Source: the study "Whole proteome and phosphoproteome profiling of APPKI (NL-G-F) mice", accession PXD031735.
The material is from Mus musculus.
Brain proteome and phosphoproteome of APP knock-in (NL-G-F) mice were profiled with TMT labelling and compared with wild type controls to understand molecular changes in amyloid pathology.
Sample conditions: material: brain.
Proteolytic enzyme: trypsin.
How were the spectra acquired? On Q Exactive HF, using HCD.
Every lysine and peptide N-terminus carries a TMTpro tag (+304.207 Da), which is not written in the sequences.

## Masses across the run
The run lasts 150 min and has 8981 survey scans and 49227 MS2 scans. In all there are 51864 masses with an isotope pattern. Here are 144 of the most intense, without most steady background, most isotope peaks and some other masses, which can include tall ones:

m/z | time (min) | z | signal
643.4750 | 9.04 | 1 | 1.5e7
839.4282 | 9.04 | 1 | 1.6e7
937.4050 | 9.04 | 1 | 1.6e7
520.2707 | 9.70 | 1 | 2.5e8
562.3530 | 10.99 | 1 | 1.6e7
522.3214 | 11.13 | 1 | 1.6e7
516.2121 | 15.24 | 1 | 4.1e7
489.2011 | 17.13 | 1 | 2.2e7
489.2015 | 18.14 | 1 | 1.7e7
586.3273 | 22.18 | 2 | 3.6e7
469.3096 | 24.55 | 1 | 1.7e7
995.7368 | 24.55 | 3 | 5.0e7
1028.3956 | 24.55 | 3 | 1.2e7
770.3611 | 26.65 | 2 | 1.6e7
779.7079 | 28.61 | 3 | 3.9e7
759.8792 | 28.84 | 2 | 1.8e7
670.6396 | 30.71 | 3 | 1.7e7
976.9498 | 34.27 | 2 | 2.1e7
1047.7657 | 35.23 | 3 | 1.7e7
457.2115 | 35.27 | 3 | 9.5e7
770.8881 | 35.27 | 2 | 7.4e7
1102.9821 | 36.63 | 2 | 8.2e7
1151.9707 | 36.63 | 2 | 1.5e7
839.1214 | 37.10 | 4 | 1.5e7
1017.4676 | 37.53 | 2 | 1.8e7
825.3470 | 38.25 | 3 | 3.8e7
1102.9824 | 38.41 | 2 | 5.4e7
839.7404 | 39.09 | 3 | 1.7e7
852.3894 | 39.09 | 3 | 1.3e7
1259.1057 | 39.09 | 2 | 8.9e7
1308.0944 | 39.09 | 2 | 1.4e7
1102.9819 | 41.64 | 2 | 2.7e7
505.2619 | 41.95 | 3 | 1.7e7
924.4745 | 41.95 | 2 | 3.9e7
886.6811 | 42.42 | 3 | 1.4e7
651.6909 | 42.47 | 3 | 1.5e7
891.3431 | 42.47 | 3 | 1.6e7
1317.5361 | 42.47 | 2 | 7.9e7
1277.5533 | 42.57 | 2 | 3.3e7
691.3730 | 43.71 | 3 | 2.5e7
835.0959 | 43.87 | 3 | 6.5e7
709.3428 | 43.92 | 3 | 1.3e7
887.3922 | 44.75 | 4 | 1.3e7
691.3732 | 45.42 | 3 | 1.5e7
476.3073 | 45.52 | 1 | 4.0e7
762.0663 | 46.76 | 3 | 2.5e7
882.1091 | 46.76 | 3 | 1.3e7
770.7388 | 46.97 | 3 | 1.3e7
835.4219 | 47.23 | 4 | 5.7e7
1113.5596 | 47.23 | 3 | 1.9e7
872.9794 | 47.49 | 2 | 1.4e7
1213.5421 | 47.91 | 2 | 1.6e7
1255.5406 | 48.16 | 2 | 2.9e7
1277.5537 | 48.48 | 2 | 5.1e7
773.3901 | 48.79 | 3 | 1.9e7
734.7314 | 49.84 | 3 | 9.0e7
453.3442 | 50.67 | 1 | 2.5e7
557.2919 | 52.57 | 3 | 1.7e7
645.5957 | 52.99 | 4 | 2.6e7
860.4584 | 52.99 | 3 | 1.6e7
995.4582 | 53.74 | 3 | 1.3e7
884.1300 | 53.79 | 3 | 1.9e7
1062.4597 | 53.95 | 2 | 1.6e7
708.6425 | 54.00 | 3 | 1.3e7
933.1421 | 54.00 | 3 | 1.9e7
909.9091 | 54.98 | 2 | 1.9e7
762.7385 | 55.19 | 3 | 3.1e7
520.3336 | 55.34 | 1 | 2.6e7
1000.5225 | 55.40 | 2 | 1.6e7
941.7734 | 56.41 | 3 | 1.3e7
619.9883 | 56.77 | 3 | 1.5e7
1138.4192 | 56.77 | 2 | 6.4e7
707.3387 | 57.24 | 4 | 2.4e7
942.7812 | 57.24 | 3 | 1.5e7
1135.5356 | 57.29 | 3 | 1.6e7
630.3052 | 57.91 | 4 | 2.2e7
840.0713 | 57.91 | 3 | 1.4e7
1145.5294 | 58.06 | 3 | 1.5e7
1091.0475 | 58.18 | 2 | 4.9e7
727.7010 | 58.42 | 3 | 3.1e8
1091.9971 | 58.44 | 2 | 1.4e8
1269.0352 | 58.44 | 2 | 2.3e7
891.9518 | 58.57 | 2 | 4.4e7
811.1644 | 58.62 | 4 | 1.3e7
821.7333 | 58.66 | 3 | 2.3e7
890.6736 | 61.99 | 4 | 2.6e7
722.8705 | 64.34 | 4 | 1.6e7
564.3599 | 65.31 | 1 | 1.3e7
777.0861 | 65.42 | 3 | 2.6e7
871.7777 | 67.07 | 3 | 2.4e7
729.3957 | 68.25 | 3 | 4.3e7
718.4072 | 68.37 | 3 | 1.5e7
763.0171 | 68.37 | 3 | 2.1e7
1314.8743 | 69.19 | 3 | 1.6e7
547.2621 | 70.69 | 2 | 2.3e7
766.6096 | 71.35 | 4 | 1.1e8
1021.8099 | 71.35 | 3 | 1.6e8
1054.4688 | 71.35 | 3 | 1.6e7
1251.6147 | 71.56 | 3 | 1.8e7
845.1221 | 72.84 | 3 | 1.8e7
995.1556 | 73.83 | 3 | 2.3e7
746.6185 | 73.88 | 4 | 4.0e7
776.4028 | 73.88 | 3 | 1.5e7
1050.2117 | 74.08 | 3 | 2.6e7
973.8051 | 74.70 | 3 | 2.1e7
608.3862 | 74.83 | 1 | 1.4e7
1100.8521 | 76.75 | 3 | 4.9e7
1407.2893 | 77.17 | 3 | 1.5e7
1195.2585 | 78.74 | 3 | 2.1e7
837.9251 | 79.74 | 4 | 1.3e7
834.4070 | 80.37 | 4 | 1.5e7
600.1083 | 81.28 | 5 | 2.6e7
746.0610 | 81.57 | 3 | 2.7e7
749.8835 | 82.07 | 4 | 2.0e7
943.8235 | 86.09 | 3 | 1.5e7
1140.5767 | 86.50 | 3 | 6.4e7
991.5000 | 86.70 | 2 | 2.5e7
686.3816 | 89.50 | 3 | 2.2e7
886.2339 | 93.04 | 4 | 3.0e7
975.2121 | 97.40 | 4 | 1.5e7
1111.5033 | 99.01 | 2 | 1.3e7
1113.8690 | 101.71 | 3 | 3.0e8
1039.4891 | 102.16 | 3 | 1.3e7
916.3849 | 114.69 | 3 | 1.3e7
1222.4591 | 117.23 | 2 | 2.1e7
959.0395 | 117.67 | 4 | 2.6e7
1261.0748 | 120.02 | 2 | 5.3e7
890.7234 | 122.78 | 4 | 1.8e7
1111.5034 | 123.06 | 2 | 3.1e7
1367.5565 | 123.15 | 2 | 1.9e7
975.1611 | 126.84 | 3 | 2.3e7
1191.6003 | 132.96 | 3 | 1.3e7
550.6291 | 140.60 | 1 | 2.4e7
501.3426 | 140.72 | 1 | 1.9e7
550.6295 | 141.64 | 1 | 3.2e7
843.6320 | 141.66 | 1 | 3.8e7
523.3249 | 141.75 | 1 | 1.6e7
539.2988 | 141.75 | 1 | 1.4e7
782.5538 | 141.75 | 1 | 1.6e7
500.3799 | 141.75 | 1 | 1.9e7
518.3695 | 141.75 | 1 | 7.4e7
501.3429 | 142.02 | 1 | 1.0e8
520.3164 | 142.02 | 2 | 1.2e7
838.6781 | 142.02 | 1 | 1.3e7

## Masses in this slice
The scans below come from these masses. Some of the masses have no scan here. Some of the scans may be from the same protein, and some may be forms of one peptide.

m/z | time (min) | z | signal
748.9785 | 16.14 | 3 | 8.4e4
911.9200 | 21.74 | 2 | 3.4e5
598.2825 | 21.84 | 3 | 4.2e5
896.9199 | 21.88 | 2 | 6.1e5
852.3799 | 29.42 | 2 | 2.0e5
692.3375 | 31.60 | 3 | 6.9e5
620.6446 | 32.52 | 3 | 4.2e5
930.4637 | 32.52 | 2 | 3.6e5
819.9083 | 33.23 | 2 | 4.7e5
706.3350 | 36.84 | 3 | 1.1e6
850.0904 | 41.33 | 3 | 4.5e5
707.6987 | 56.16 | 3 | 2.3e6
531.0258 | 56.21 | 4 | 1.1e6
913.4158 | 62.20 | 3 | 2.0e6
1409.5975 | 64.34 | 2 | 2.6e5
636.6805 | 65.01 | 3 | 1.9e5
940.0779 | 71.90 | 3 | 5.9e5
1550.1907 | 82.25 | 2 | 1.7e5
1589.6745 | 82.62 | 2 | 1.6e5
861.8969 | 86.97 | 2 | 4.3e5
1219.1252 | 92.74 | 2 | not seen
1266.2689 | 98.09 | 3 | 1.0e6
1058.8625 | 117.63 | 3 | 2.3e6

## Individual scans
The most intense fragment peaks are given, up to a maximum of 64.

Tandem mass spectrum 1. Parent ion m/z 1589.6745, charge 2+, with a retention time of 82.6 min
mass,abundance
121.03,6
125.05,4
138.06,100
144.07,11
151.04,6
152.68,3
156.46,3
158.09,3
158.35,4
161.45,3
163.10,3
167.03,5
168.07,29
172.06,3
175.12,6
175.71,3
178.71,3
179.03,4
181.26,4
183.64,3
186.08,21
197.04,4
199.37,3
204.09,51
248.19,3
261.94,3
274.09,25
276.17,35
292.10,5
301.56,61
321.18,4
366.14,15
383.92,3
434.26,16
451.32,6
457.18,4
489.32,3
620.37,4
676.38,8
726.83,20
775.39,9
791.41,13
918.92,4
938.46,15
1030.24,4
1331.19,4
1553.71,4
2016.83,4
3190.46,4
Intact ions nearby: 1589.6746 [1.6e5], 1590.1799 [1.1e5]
Ion assignments:
- y1-NH3, 158.09
- y1, 175.12
- y2, 276.17
- b1, 434.26
- b3, 676.38
- y7, 775.39
- b4, 791.41
- y8, 938.46
Possible peptides:
#1 EIEDLS(ph)QSQS(ph)PESETDYPVSTDTR isolated at M+1 (20%)
#2 EIEDLSQSQS(ph)PES(ph)ETDYPVSTDTR isolated at M+1 (10%)
#3 EIEDLSQSQS(ph)PESET(ph)DYPVSTDTR isolated at M+1 (10%)
#4 EIEDLS(ph)QSQSPES(ph)ETDYPVSTDTR isolated at M+1 (10%)
#5 something else (50%)

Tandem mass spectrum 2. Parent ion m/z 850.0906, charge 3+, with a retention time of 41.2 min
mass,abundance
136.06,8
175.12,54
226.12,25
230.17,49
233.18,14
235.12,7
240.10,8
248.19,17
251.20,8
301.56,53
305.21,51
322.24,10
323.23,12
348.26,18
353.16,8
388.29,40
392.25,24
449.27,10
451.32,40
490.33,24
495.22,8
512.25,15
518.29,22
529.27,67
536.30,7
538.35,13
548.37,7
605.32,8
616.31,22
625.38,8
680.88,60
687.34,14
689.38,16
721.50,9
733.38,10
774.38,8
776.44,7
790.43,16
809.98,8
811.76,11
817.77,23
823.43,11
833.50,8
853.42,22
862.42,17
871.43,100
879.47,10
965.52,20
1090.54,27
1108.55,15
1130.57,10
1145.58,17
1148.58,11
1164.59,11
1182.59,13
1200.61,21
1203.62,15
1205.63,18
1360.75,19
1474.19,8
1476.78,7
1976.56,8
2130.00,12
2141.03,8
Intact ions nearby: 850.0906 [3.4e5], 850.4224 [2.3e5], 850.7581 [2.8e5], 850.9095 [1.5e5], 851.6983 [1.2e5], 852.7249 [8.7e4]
Ion assignments:
- y1, 175.12
- internal PQ, 226.12
- intact tag, 305.21
- b1, 392.25
- b2, 449.27
- internal GK, 490.33
- y4-NH3, 512.25
- b3-H2O, 518.29
- y4, 529.27
- b3, 536.30
- b4-H3PO4, 605.32
- y5, 616.31
- y10++, 680.88
- y6, 687.34
- b5-H3PO4, 733.38
- y7, 774.38
- b10-H3PO4++, 790.43
- y8-H2O, 853.42
- b6-H3PO4, 862.42
- y8, 871.43
- b8-H3PO4, 1090.54
- y10, 1360.75
Possible peptides:
#1 SGSS(ph)QELDGKPSASPQER (95%)
#2 SGS(ph)SQELDGKPSASPQER (5%)

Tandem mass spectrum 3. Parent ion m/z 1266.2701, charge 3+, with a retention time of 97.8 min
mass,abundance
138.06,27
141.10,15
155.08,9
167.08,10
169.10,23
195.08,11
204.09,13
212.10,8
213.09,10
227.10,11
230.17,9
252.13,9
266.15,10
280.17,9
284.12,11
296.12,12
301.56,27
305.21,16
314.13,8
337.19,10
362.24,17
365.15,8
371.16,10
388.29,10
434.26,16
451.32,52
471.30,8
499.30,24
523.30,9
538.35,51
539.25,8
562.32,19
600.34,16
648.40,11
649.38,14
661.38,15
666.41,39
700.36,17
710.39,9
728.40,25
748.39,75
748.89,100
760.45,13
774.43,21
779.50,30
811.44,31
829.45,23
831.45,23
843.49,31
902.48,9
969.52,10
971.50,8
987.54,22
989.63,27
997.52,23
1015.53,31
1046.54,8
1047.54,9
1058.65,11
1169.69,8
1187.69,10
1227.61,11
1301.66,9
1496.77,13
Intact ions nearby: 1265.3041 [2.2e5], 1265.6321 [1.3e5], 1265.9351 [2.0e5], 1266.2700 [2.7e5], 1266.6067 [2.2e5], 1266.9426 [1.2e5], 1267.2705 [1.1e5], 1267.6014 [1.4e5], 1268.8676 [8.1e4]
Ion assignments:
- internal PD, 213.09
- internal PE, 227.10
- internal PDT-H2O, 296.12
- intact tag, 305.21
- internal PDT, 314.13
- b1, 362.24
- y1, 451.32
- a2, 471.30
- b2, 499.30
- y2, 538.35
- b3, 600.34
- y3-H2O, 648.40
- y3-NH3, 649.38
- y3, 666.41
- b4-H2O, 710.39
- b4, 728.40
- y10-NH3++, 748.39
- y10-NH3++ 13C, 748.89
- y4, 779.50
- b5-H2O, 811.44
- b5, 829.45
- a6, 987.54
- y6, 989.63
- b6-H2O, 997.52
- b6, 1015.53
- y7-H3PO4, 1058.65
- y8-H3PO4, 1187.69
- b8, 1227.61
Possible peptides:
#1 GHTQTWPDTSS(ph)PEVM(ox)QTQVES(ph)PLLQSK isolated at M+1 (55%)
#2 GHTQTWPDTS(ph)SPEVM(ox)QTQVES(ph)PLLQSK isolated at M+1 (15%)
#3 GHTQTWPDTSSPEVM(ox)QT(ph)QVES(ph)PLLQSK isolated at M+1 (15%)
#4 GHTQTWPDT(ph)SSPEVM(ox)QTQVES(ph)PLLQSK isolated at M+1 (10%)

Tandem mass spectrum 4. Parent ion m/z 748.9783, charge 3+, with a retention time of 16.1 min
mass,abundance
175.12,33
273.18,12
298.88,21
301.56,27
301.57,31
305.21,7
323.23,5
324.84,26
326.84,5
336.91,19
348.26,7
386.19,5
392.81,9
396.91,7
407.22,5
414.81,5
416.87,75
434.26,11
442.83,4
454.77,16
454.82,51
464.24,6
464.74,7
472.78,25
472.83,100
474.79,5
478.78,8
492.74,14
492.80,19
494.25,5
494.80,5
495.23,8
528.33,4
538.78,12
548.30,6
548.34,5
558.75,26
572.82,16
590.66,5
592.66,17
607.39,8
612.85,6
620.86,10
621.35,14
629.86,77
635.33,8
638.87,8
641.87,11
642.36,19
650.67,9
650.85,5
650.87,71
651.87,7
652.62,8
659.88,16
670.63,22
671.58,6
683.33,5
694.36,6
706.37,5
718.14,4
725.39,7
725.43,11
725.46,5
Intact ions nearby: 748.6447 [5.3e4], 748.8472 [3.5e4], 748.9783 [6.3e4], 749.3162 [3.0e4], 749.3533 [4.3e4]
Ion assignments:
- y1, 175.12
- y4++, 273.18
- intact tag, 305.21
- b1, 434.26
- y4-NH3, 528.33
- b2, 548.30
- b3, 635.33
- y5-H2O, 642.36
- b4, 706.37
Possible peptides:
#1 ENSANDADDS(ph)T(ph)DTIRR isolated at M+1 (35%)
#2 something else (65%)

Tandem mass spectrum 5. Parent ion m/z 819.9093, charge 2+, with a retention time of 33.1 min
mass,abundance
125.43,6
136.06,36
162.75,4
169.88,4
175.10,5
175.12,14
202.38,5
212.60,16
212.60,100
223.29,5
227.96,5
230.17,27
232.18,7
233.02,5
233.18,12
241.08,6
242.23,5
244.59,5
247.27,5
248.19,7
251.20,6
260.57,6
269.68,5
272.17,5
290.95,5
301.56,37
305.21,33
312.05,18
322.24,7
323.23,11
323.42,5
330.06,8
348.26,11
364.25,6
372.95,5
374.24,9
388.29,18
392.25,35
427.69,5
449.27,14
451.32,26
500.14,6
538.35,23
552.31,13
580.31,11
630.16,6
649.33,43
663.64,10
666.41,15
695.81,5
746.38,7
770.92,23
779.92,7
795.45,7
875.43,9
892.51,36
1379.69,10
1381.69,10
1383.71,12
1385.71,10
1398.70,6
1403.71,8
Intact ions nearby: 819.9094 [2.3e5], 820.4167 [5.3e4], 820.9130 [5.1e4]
Ion assignments:
- intact tag, 305.21
- a1, 364.25
- b1, 392.25
- b2, 449.27
- y1, 451.32
- y2, 538.35
- a3, 552.31
- b3, 580.31
- b4-H3PO4, 649.33
- y3, 666.41
- b5-H3PO4, 746.38
- precursor-H3PO4++, 770.92
- y4, 795.45
- b6-H3PO4, 875.43
- y5, 892.51
Possible peptides:
#1 SGMS(ph)PEQSK (99%)

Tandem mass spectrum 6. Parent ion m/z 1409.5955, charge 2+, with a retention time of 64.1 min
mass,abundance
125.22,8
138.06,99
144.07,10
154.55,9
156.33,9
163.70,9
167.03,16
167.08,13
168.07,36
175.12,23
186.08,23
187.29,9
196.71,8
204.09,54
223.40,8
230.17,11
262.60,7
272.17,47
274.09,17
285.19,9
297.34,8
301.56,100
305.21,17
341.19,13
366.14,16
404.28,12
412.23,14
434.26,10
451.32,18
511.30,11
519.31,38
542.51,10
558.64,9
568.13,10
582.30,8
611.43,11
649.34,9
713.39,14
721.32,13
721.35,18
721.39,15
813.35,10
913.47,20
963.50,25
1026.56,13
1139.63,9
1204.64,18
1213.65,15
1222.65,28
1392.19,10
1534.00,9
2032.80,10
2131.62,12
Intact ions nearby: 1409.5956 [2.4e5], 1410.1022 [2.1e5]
Ion assignments:
- y1, 175.12
- y2, 272.17
- intact tag, 305.21
- y3-H3PO4, 341.19
- b1, 404.28
- y4-H3PO4, 412.23
- y5-H3PO4, 511.30
- b2, 519.31
- b4, 713.39
- b6, 913.47
- b7, 1026.56
- b8, 1139.63
Possible peptides:
#1 VDHGAEIITQS(ph)PS(ph)RS(ph)SVAS(ph)PR (15%)
#2 VDHGAEIITQS(ph)PSRS(ph)S(ph)VAS(ph)PR (15%)
#3 VDHGAEIITQS(ph)PS(ph)RSS(ph)VAS(ph)PR (15%)
#4 VDHGAEIIT(ph)QS(ph)PS(ph)RSSVAS(ph)PR (15%)
#5 something else (40%)

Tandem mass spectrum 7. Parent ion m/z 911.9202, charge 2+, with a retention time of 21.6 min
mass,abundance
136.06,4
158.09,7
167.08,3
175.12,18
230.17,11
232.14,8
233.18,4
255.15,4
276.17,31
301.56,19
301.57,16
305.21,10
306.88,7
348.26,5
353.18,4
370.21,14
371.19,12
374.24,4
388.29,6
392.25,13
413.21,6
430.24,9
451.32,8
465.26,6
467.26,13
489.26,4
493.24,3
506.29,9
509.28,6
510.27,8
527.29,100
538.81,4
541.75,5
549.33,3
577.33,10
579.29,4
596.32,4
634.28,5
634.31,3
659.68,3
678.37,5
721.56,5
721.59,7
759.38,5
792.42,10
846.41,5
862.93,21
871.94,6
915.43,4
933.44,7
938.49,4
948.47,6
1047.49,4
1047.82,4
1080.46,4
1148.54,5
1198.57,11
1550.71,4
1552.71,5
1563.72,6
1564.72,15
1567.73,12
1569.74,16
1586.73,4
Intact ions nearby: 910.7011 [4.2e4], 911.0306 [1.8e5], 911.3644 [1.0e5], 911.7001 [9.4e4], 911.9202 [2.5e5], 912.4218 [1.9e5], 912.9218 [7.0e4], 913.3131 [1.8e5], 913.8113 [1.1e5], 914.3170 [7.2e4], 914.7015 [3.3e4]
Ion assignments:
- y1-NH3, 158.09
- y1, 175.12
- y2, 232.14
- intact tag, 305.21
- internal PPTG, 353.18
- b1, 392.25
- y4-NH3, 413.21
- y4, 430.24
- b2-NH3, 489.26
- b2, 506.29
- y5-H2O, 509.28
- y5-NH3, 510.27
- y5, 527.29
- a3, 549.33
- b3, 577.33
- y6-H3PO4, 596.32
- b4, 678.37
- y7-H3PO4, 759.38
- b5, 792.42
- y8-H3PO4, 846.41
- precursor-H3PO4++, 862.93
- y9-H3PO4, 933.44
- b7-H2O, 948.47
- y10-H3PO4, 1047.49
- y11-H3PO4, 1148.54
- b9-H3PO4, 1198.57
Possible peptides:
#1 SNATNSSYS(ph)PPTGR (98%)

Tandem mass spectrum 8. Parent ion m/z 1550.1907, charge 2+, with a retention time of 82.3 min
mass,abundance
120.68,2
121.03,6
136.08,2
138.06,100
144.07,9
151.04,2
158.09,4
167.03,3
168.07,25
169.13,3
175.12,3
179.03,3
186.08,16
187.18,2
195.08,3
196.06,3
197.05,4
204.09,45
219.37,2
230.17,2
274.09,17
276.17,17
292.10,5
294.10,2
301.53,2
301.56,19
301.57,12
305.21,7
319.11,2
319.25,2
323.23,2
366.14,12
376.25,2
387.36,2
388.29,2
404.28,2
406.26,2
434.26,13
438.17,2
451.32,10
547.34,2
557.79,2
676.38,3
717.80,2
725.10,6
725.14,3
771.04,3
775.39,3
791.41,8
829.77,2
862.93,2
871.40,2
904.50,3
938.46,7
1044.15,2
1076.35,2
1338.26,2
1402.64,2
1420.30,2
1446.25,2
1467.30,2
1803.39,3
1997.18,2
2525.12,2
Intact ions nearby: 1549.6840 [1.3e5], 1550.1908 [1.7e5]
Ion assignments:
- imm(Y), 136.08
- y1-NH3, 158.09
- y1, 175.12
- y2, 276.17
- intact tag, 305.21
- a1, 406.26
- b1, 434.26
- b2, 547.34
- b3, 676.38
- y7, 775.39
- b4, 791.41
- b5, 904.50
- y8, 938.46
Possible peptides:
#1 EIEDLSQSQS(ph)PESETDYPVSTDTR isolated at M+2 (35%)
#2 EIEDLS(ph)QSQSPESETDYPVSTDTR isolated at M+2 (20%)
#3 EIEDLSQS(ph)QSPESETDYPVSTDTR isolated at M+2 (10%)
#4 EIEDLSQSQSPES(ph)ETDYPVSTDTR isolated at M+2 (10%)
#5 something else (25%)

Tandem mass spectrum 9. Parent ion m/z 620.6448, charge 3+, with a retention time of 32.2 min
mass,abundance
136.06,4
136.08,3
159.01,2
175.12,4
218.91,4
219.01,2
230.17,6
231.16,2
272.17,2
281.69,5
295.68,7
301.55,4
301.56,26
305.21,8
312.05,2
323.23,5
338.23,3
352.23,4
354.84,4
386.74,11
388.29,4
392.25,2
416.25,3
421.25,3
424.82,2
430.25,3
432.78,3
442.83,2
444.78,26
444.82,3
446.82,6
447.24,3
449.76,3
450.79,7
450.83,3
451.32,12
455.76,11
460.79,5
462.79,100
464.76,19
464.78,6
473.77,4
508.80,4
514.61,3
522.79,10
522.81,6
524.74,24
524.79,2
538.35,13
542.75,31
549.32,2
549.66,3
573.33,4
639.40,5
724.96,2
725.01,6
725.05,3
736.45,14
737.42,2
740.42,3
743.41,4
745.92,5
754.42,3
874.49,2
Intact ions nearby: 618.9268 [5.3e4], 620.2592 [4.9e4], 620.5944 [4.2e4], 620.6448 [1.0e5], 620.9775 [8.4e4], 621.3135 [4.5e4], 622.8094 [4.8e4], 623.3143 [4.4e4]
Ion assignments:
- b1++, 231.16
- b2++, 295.68
- intact tag, 305.21
- b3++, 352.23
- b4-H3PO4++, 386.74
- b5-H3PO4++, 430.25
- y1, 451.32
- y2, 538.35
- b2-NH3, 573.33
- y3, 639.40
- y4, 736.45
Possible peptides:
#1 REIS(ph)SS(ph)PTSK (85%)
#2 REISS(ph)S(ph)PTSK (5%)

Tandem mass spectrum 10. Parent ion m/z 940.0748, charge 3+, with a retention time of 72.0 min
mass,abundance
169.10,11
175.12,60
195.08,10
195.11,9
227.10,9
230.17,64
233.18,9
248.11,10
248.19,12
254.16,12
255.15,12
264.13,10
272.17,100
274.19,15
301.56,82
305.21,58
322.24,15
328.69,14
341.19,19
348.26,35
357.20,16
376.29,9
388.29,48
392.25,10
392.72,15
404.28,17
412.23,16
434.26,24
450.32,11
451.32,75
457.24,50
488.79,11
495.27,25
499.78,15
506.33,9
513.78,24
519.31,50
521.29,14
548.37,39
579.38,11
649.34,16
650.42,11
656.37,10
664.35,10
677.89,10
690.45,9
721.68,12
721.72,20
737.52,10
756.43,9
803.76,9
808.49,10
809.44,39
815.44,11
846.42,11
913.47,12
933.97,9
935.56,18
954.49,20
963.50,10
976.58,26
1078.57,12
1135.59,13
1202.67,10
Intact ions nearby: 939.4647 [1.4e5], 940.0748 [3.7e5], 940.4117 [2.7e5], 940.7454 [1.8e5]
Ion assignments:
- y1, 175.12
- y2-H2O, 254.16
- y2-NH3, 255.15
- y2, 272.17
- intact tag, 305.21
- b3++, 328.69
- y3-H3PO4, 341.19
- b4++, 357.20
- a1, 376.29
- b5++, 392.72
- b1, 404.28
- y4-H3PO4, 412.23
- b6++, 457.24
- b7++, 513.78
- b2, 519.31
- b3, 656.37
- b6, 913.47
Possible peptides:
#1 VDHGAEIITQS(ph)PS(ph)RS(ph)SVAS(ph)PR (15%)
#2 VDHGAEIITQS(ph)PSRS(ph)S(ph)VAS(ph)PR (10%)
#3 VDHGAEIIT(ph)QS(ph)PSRS(ph)SVAS(ph)PR (10%)
#4 VDHGAEIIT(ph)QS(ph)PS(ph)RSSVAS(ph)PR (10%)
#5 something else (55%)

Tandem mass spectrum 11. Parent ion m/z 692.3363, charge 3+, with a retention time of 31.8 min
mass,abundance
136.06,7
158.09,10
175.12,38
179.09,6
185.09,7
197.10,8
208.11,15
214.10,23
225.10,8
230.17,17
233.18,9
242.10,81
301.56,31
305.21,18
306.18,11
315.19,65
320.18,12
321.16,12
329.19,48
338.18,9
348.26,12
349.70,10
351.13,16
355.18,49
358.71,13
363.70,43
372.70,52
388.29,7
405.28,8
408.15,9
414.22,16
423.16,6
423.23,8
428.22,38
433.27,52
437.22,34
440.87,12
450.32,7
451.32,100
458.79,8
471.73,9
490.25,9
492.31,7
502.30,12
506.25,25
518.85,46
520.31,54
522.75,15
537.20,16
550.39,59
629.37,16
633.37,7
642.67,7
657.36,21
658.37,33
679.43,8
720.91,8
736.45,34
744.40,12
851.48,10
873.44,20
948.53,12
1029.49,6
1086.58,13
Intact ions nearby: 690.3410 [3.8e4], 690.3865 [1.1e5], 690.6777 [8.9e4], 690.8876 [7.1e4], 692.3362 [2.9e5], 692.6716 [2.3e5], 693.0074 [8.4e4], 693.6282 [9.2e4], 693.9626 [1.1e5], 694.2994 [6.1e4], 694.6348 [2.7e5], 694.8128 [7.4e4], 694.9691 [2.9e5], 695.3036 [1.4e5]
Ion assignments:
- internal SP, 185.09
- internal SH-CO, 197.10
- internal SH, 225.10
- intact tag, 305.21
- b3-H2O++, 320.18
- b3++, 329.19
- b4-H2O++, 363.70
- b4++, 372.70
- a1, 405.28
- b5-H2O++, 428.22
- b1, 433.27
- b5++, 437.22
- y1, 451.32
- b6-H3PO4++, 471.73
- a2, 492.31
- b2-H2O, 502.30
- b2, 520.31
- y2, 550.39
- a3, 629.37
- b3, 657.36
- y3, 679.43
- y4, 736.45
- b4, 744.40
- y5, 851.48
- b5, 873.44
- y6, 948.53
- b7-H3PO4, 1029.49
Possible peptides:
#1 QSHSES(ph)SPDGEVK (75%)
#2 QSHSESS(ph)PDGEVK (25%)

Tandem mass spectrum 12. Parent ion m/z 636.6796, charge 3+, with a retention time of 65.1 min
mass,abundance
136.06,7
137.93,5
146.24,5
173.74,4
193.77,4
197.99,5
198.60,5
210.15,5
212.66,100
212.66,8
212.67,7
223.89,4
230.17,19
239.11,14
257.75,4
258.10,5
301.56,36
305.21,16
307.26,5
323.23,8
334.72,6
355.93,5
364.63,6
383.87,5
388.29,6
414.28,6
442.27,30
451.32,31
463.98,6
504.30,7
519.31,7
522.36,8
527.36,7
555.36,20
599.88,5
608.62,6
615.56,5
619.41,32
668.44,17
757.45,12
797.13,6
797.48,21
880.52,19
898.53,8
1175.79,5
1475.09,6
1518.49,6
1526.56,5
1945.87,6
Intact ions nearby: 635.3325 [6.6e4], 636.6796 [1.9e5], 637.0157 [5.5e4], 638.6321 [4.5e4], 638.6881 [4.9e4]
Ion assignments:
- intact tag, 305.21
- b3++, 334.72
- a1, 414.28
- b1, 442.27
- y1, 451.32
- y2, 522.36
- a2, 527.36
- b2, 555.36
- y3, 619.41
- b3, 668.44
- b4, 797.48
- b5-H2O, 880.52
- b5, 898.53
Possible peptides:
#1 HLLETHSS(ph)PAK (70%)
#2 HLLETHS(ph)SPAK (25%)

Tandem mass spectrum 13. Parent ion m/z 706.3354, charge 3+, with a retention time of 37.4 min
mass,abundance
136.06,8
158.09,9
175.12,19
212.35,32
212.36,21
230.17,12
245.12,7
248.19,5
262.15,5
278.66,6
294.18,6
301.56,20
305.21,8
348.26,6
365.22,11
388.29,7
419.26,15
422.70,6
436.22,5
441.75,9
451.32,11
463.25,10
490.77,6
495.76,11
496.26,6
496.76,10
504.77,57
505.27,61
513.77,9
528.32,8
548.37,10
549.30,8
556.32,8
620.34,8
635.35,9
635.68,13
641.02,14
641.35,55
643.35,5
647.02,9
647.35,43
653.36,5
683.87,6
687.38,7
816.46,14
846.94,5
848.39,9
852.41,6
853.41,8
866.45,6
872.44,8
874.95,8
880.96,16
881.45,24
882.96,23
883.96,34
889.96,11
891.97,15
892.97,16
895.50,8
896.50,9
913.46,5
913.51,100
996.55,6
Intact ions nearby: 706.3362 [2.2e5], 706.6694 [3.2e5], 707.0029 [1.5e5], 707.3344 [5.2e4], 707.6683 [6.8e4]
Ion assignments:
- y1-NH3, 158.09
- y1, 175.12
- y2-NH3, 245.12
- y2, 262.15
- b2++, 278.66
- internal PPV, 294.18
- intact tag, 305.21
- internal PPVA, 365.22
- b1, 419.26
- y4, 436.22
- b6-H3PO4++, 463.25
- a2, 528.32
- y5, 549.30
- b2, 556.32
- y6, 620.34
- b3, 643.35
- y8, 816.46
- y9-H2O, 895.50
- y9-H2O 13C, 896.50
- y9, 913.51
- y10-H3PO4, 996.55
Possible peptides:
#1 NHSGS(ph)RT(ph)PPVALSSSR (90%)
#2 NHS(ph)GSRT(ph)PPVALSSSR (10%)

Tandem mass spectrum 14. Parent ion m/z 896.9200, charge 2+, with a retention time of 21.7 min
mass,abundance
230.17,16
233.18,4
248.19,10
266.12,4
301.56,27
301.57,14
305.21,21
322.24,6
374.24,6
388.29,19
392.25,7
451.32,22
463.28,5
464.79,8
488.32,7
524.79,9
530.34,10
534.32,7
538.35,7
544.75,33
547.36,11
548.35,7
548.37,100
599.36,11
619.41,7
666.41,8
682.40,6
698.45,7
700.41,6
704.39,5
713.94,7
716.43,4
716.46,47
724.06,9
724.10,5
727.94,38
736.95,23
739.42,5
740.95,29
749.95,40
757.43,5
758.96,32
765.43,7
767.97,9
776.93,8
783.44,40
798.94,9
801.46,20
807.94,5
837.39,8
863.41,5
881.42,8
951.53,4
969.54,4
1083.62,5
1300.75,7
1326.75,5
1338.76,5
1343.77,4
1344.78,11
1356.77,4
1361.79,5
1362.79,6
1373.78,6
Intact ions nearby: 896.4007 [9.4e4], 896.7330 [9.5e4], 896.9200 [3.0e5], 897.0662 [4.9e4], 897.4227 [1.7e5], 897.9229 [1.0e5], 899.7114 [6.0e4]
Ion assignments:
- intact tag, 305.21
- b1, 392.25
- y1, 451.32
- b2-H2O, 530.34
- b2, 548.35
- y2, 548.37
- y3, 619.41
- y4-H2O, 698.45
- y4, 716.46
Possible peptides:
#1 SRS(ph)T(ph)T(ph)PAPK (95%)

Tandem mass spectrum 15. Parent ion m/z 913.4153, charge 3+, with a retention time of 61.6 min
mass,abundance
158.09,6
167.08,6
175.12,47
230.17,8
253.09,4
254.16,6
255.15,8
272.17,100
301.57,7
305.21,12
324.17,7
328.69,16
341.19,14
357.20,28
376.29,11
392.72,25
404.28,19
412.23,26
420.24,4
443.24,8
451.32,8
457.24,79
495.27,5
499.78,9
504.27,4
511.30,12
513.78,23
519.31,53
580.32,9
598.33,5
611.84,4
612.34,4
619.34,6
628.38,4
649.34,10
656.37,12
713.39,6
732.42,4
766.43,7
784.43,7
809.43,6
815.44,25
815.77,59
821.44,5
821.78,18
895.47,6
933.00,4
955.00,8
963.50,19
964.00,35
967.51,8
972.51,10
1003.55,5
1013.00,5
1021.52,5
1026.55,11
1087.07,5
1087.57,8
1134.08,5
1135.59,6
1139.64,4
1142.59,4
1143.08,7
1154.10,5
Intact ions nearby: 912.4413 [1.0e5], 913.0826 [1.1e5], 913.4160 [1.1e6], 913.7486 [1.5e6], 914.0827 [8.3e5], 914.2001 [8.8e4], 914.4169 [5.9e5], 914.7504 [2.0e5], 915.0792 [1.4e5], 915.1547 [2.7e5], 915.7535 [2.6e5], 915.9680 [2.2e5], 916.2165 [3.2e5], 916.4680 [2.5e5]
Ion assignments:
- y1-NH3, 158.09
- y1, 175.12
- internal DH, 253.09
- y2-H2O, 254.16
- y2-NH3, 255.15
- y2, 272.17
- intact tag, 305.21
- b3++, 328.69
- y3-H3PO4, 341.19
- b4++, 357.20
- a1, 376.29
- b5++, 392.72
- b1, 404.28
- y4-H3PO4, 412.23
- b6++, 457.24
- y5-H3PO4, 511.30
- b7++, 513.78
- b2, 519.31
- y6-H3PO4, 598.33
- b9-H2O++, 611.84
- b9-H2O++ 13C, 612.34
- a3, 628.38
- b3, 656.37
- b4, 713.39
- b5-H2O, 766.43
- b5, 784.43
- b7, 1026.55
- b8, 1139.64
Possible peptides:
#1 VDHGAEIITQS(ph)PS(ph)RSSVAS(ph)PR (20%)
#2 VDHGAEIITQS(ph)PSRS(ph)SVAS(ph)PR (20%)
#3 VDHGAEIIT(ph)QS(ph)PSRSSVAS(ph)PR (15%)
#4 VDHGAEIIT(ph)QSPSRS(ph)SVAS(ph)PR (10%)
#5 something else (35%)

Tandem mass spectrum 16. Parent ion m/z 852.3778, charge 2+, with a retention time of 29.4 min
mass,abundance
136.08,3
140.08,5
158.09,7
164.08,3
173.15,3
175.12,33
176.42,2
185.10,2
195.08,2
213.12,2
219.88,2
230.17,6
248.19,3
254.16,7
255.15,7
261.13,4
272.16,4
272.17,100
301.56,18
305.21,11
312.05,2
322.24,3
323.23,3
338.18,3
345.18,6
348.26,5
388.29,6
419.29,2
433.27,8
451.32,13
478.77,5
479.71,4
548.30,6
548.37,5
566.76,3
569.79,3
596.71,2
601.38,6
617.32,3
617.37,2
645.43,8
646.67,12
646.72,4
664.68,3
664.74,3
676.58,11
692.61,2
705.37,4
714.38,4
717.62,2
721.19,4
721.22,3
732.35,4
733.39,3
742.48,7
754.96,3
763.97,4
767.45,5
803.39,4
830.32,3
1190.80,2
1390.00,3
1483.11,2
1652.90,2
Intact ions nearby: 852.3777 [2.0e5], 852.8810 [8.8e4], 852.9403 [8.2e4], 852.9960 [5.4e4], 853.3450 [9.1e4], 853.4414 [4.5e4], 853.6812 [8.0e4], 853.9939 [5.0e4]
Ion assignments:
- y1-NH3, 158.09
- y1, 175.12
- y2-H2O, 254.16
- y2-NH3, 255.15
- y2, 272.17
- intact tag, 305.21
- b1, 433.27
- b2, 548.30
- b3-H3PO4, 617.32
- b4-H3PO4, 732.35
- y7, 803.39
- b4, 830.32
Possible peptides:
#1 QDS(ph)DASSELDPR (99%)

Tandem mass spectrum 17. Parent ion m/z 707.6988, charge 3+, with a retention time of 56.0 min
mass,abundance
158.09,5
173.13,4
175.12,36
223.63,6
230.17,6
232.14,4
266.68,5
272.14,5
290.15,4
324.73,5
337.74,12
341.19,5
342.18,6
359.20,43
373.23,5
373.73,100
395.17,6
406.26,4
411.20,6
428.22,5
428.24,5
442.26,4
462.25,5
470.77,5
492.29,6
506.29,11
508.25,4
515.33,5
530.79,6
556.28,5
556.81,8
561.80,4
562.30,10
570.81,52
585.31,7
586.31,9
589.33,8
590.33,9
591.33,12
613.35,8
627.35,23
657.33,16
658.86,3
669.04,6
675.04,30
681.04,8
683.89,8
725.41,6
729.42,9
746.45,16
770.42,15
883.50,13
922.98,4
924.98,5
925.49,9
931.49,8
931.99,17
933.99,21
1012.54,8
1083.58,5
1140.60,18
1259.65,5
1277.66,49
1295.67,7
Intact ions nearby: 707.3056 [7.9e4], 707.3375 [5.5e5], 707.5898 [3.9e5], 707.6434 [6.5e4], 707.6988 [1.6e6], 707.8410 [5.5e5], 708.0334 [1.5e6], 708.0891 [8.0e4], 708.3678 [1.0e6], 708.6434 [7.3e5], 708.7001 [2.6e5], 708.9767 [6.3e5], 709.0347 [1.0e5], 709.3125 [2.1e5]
Ion assignments:
- y1-NH3, 158.09
- y1, 175.12
- b2++, 266.68
- y3-H2O, 341.19
- y3-NH3, 342.18
- y3, 359.20
- b4++, 373.73
- internal HGAE, 395.17
- y4-H3PO4, 428.22
- b5++, 442.26
- b6-NH3++, 462.25
- b6++, 470.77
- b7++, 506.29
- b2-NH3, 515.33
- y5-H3PO4, 556.28
- b8-H2O++, 561.80
- b8-NH3++, 562.30
- b8++, 570.81
- b9++, 627.35
- y6-H3PO4, 657.33
- precursor-H3PO4+++, 675.04
- b10++, 683.89
- b11-H2O++, 725.41
- b4-NH3, 729.42
- b4, 746.45
- y7-H3PO4, 770.42
- b5, 883.50
- y9-H3PO4, 1012.54
- y10-H3PO4, 1083.58
- b8, 1140.60
- y12-H3PO4, 1277.66
Possible peptides:
#1 ARVDHGAEIITQS(ph)PSR (95%)

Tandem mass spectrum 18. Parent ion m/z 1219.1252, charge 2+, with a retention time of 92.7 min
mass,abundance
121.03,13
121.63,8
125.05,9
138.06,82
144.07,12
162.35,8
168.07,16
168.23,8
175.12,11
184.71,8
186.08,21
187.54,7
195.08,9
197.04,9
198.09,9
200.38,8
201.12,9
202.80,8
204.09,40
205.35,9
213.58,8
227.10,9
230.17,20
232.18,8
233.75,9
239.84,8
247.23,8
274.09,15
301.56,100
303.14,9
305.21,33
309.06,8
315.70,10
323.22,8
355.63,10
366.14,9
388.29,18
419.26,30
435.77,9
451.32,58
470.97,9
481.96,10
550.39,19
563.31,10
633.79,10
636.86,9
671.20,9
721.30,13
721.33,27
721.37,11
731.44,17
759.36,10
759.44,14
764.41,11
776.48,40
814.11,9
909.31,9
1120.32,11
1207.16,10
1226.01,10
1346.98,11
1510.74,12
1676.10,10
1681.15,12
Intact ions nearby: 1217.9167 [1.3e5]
Ion assignments:
- intact tag, 305.21
- b1, 419.26
- y1, 451.32
- y2, 550.39
- b3, 563.31
- a5, 731.44
- b5, 759.44
- y4, 776.48
Possible peptides:
#1 NSGPVSEVNTGFS(ph)PEVK isolated at M+1 (40%)
#2 NSGPVS(ph)EVNTGFSPEVK isolated at M+1 (35%)
#3 NSGPVSEVNT(ph)GFSPEVK isolated at M+1 (5%)
#4 something else (20%)

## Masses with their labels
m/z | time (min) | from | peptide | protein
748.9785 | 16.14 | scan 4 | ENSANDADDS(ph)T(ph)DTIRR isolated at M+1 (only a guess) | Kcnh7, if the peptide is right
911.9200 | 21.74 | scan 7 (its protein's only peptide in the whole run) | SNATNSSYS(ph)PPTGR | Tiam1 (rests on one peptide)
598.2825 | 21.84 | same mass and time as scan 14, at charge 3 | SRS(ph)T(ph)T(ph)PAPK | Srrm2
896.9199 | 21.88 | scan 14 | SRS(ph)T(ph)T(ph)PAPK | Srrm2
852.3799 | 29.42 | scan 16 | QDS(ph)DASSELDPR | Kcnh7
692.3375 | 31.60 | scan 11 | QSHSES(ph)SPDGEVK (site uncertain) | Srrm2
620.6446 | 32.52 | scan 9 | REIS(ph)SS(ph)PTSK (site uncertain) | Srrm2
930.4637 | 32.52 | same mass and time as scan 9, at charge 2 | REIS(ph)SS(ph)PTSK (site uncertain) | Srrm2
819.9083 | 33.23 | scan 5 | SGMS(ph)PEQSK | Srrm2
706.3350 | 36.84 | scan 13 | NHSGS(ph)RT(ph)PPVALSSSR (site uncertain) | Srrm2
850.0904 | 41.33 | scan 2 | SGSS(ph)QELDGKPSASPQER (site uncertain) | Srrm2
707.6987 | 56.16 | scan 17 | ARVDHGAEIITQS(ph)PSR | Map2
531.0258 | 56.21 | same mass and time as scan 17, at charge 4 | ARVDHGAEIITQS(ph)PSR | Map2
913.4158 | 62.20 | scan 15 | VDHGAEIITQS(ph)PS(ph)RSSVAS(ph)PR (only a guess) | Map2, if the peptide is right
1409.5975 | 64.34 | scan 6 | VDHGAEIITQS(ph)PS(ph)RS(ph)SVAS(ph)PR (only a guess) | Map2, if the peptide is right
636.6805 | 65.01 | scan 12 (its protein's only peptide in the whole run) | HLLETHSS(ph)PAK (site uncertain) | Aftph (rests on one peptide)
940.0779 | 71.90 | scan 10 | VDHGAEIITQS(ph)PS(ph)RS(ph)SVAS(ph)PR (only a guess) | Map2, if the peptide is right
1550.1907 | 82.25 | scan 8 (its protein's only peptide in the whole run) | EIEDLSQSQS(ph)PESETDYPVSTDTR isolated at M+2 (only a guess) | Nbea, if the peptide is right (rests on one peptide)
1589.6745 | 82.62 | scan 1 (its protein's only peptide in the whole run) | EIEDLS(ph)QSQS(ph)PESETDYPVSTDTR isolated at M+1 (only a guess) | Nbea, if the peptide is right (rests on one peptide)
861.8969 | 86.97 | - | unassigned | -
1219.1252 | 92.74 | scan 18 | NSGPVSEVNTGFS(ph)PEVK isolated at M+1 (site uncertain) | Srrm2
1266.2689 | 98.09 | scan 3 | GHTQTWPDTSS(ph)PEVM(ox)QTQVES(ph)PLLQSK isolated at M+1 (site uncertain) | Srrm2
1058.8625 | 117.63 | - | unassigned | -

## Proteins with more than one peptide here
- Scans 2, 3, 5, 9, 11, 13, 14 and 18: 8 peptides of Serine/arginine repetitive matrix protein 2 (Srrm2, Q8BTI8). These scans cover residues 248-256, 449-458, 845-857, 1028-1054, 1094-1102, 1293-1309, 1495-1512 and 2050-2065 of its 2703 residues.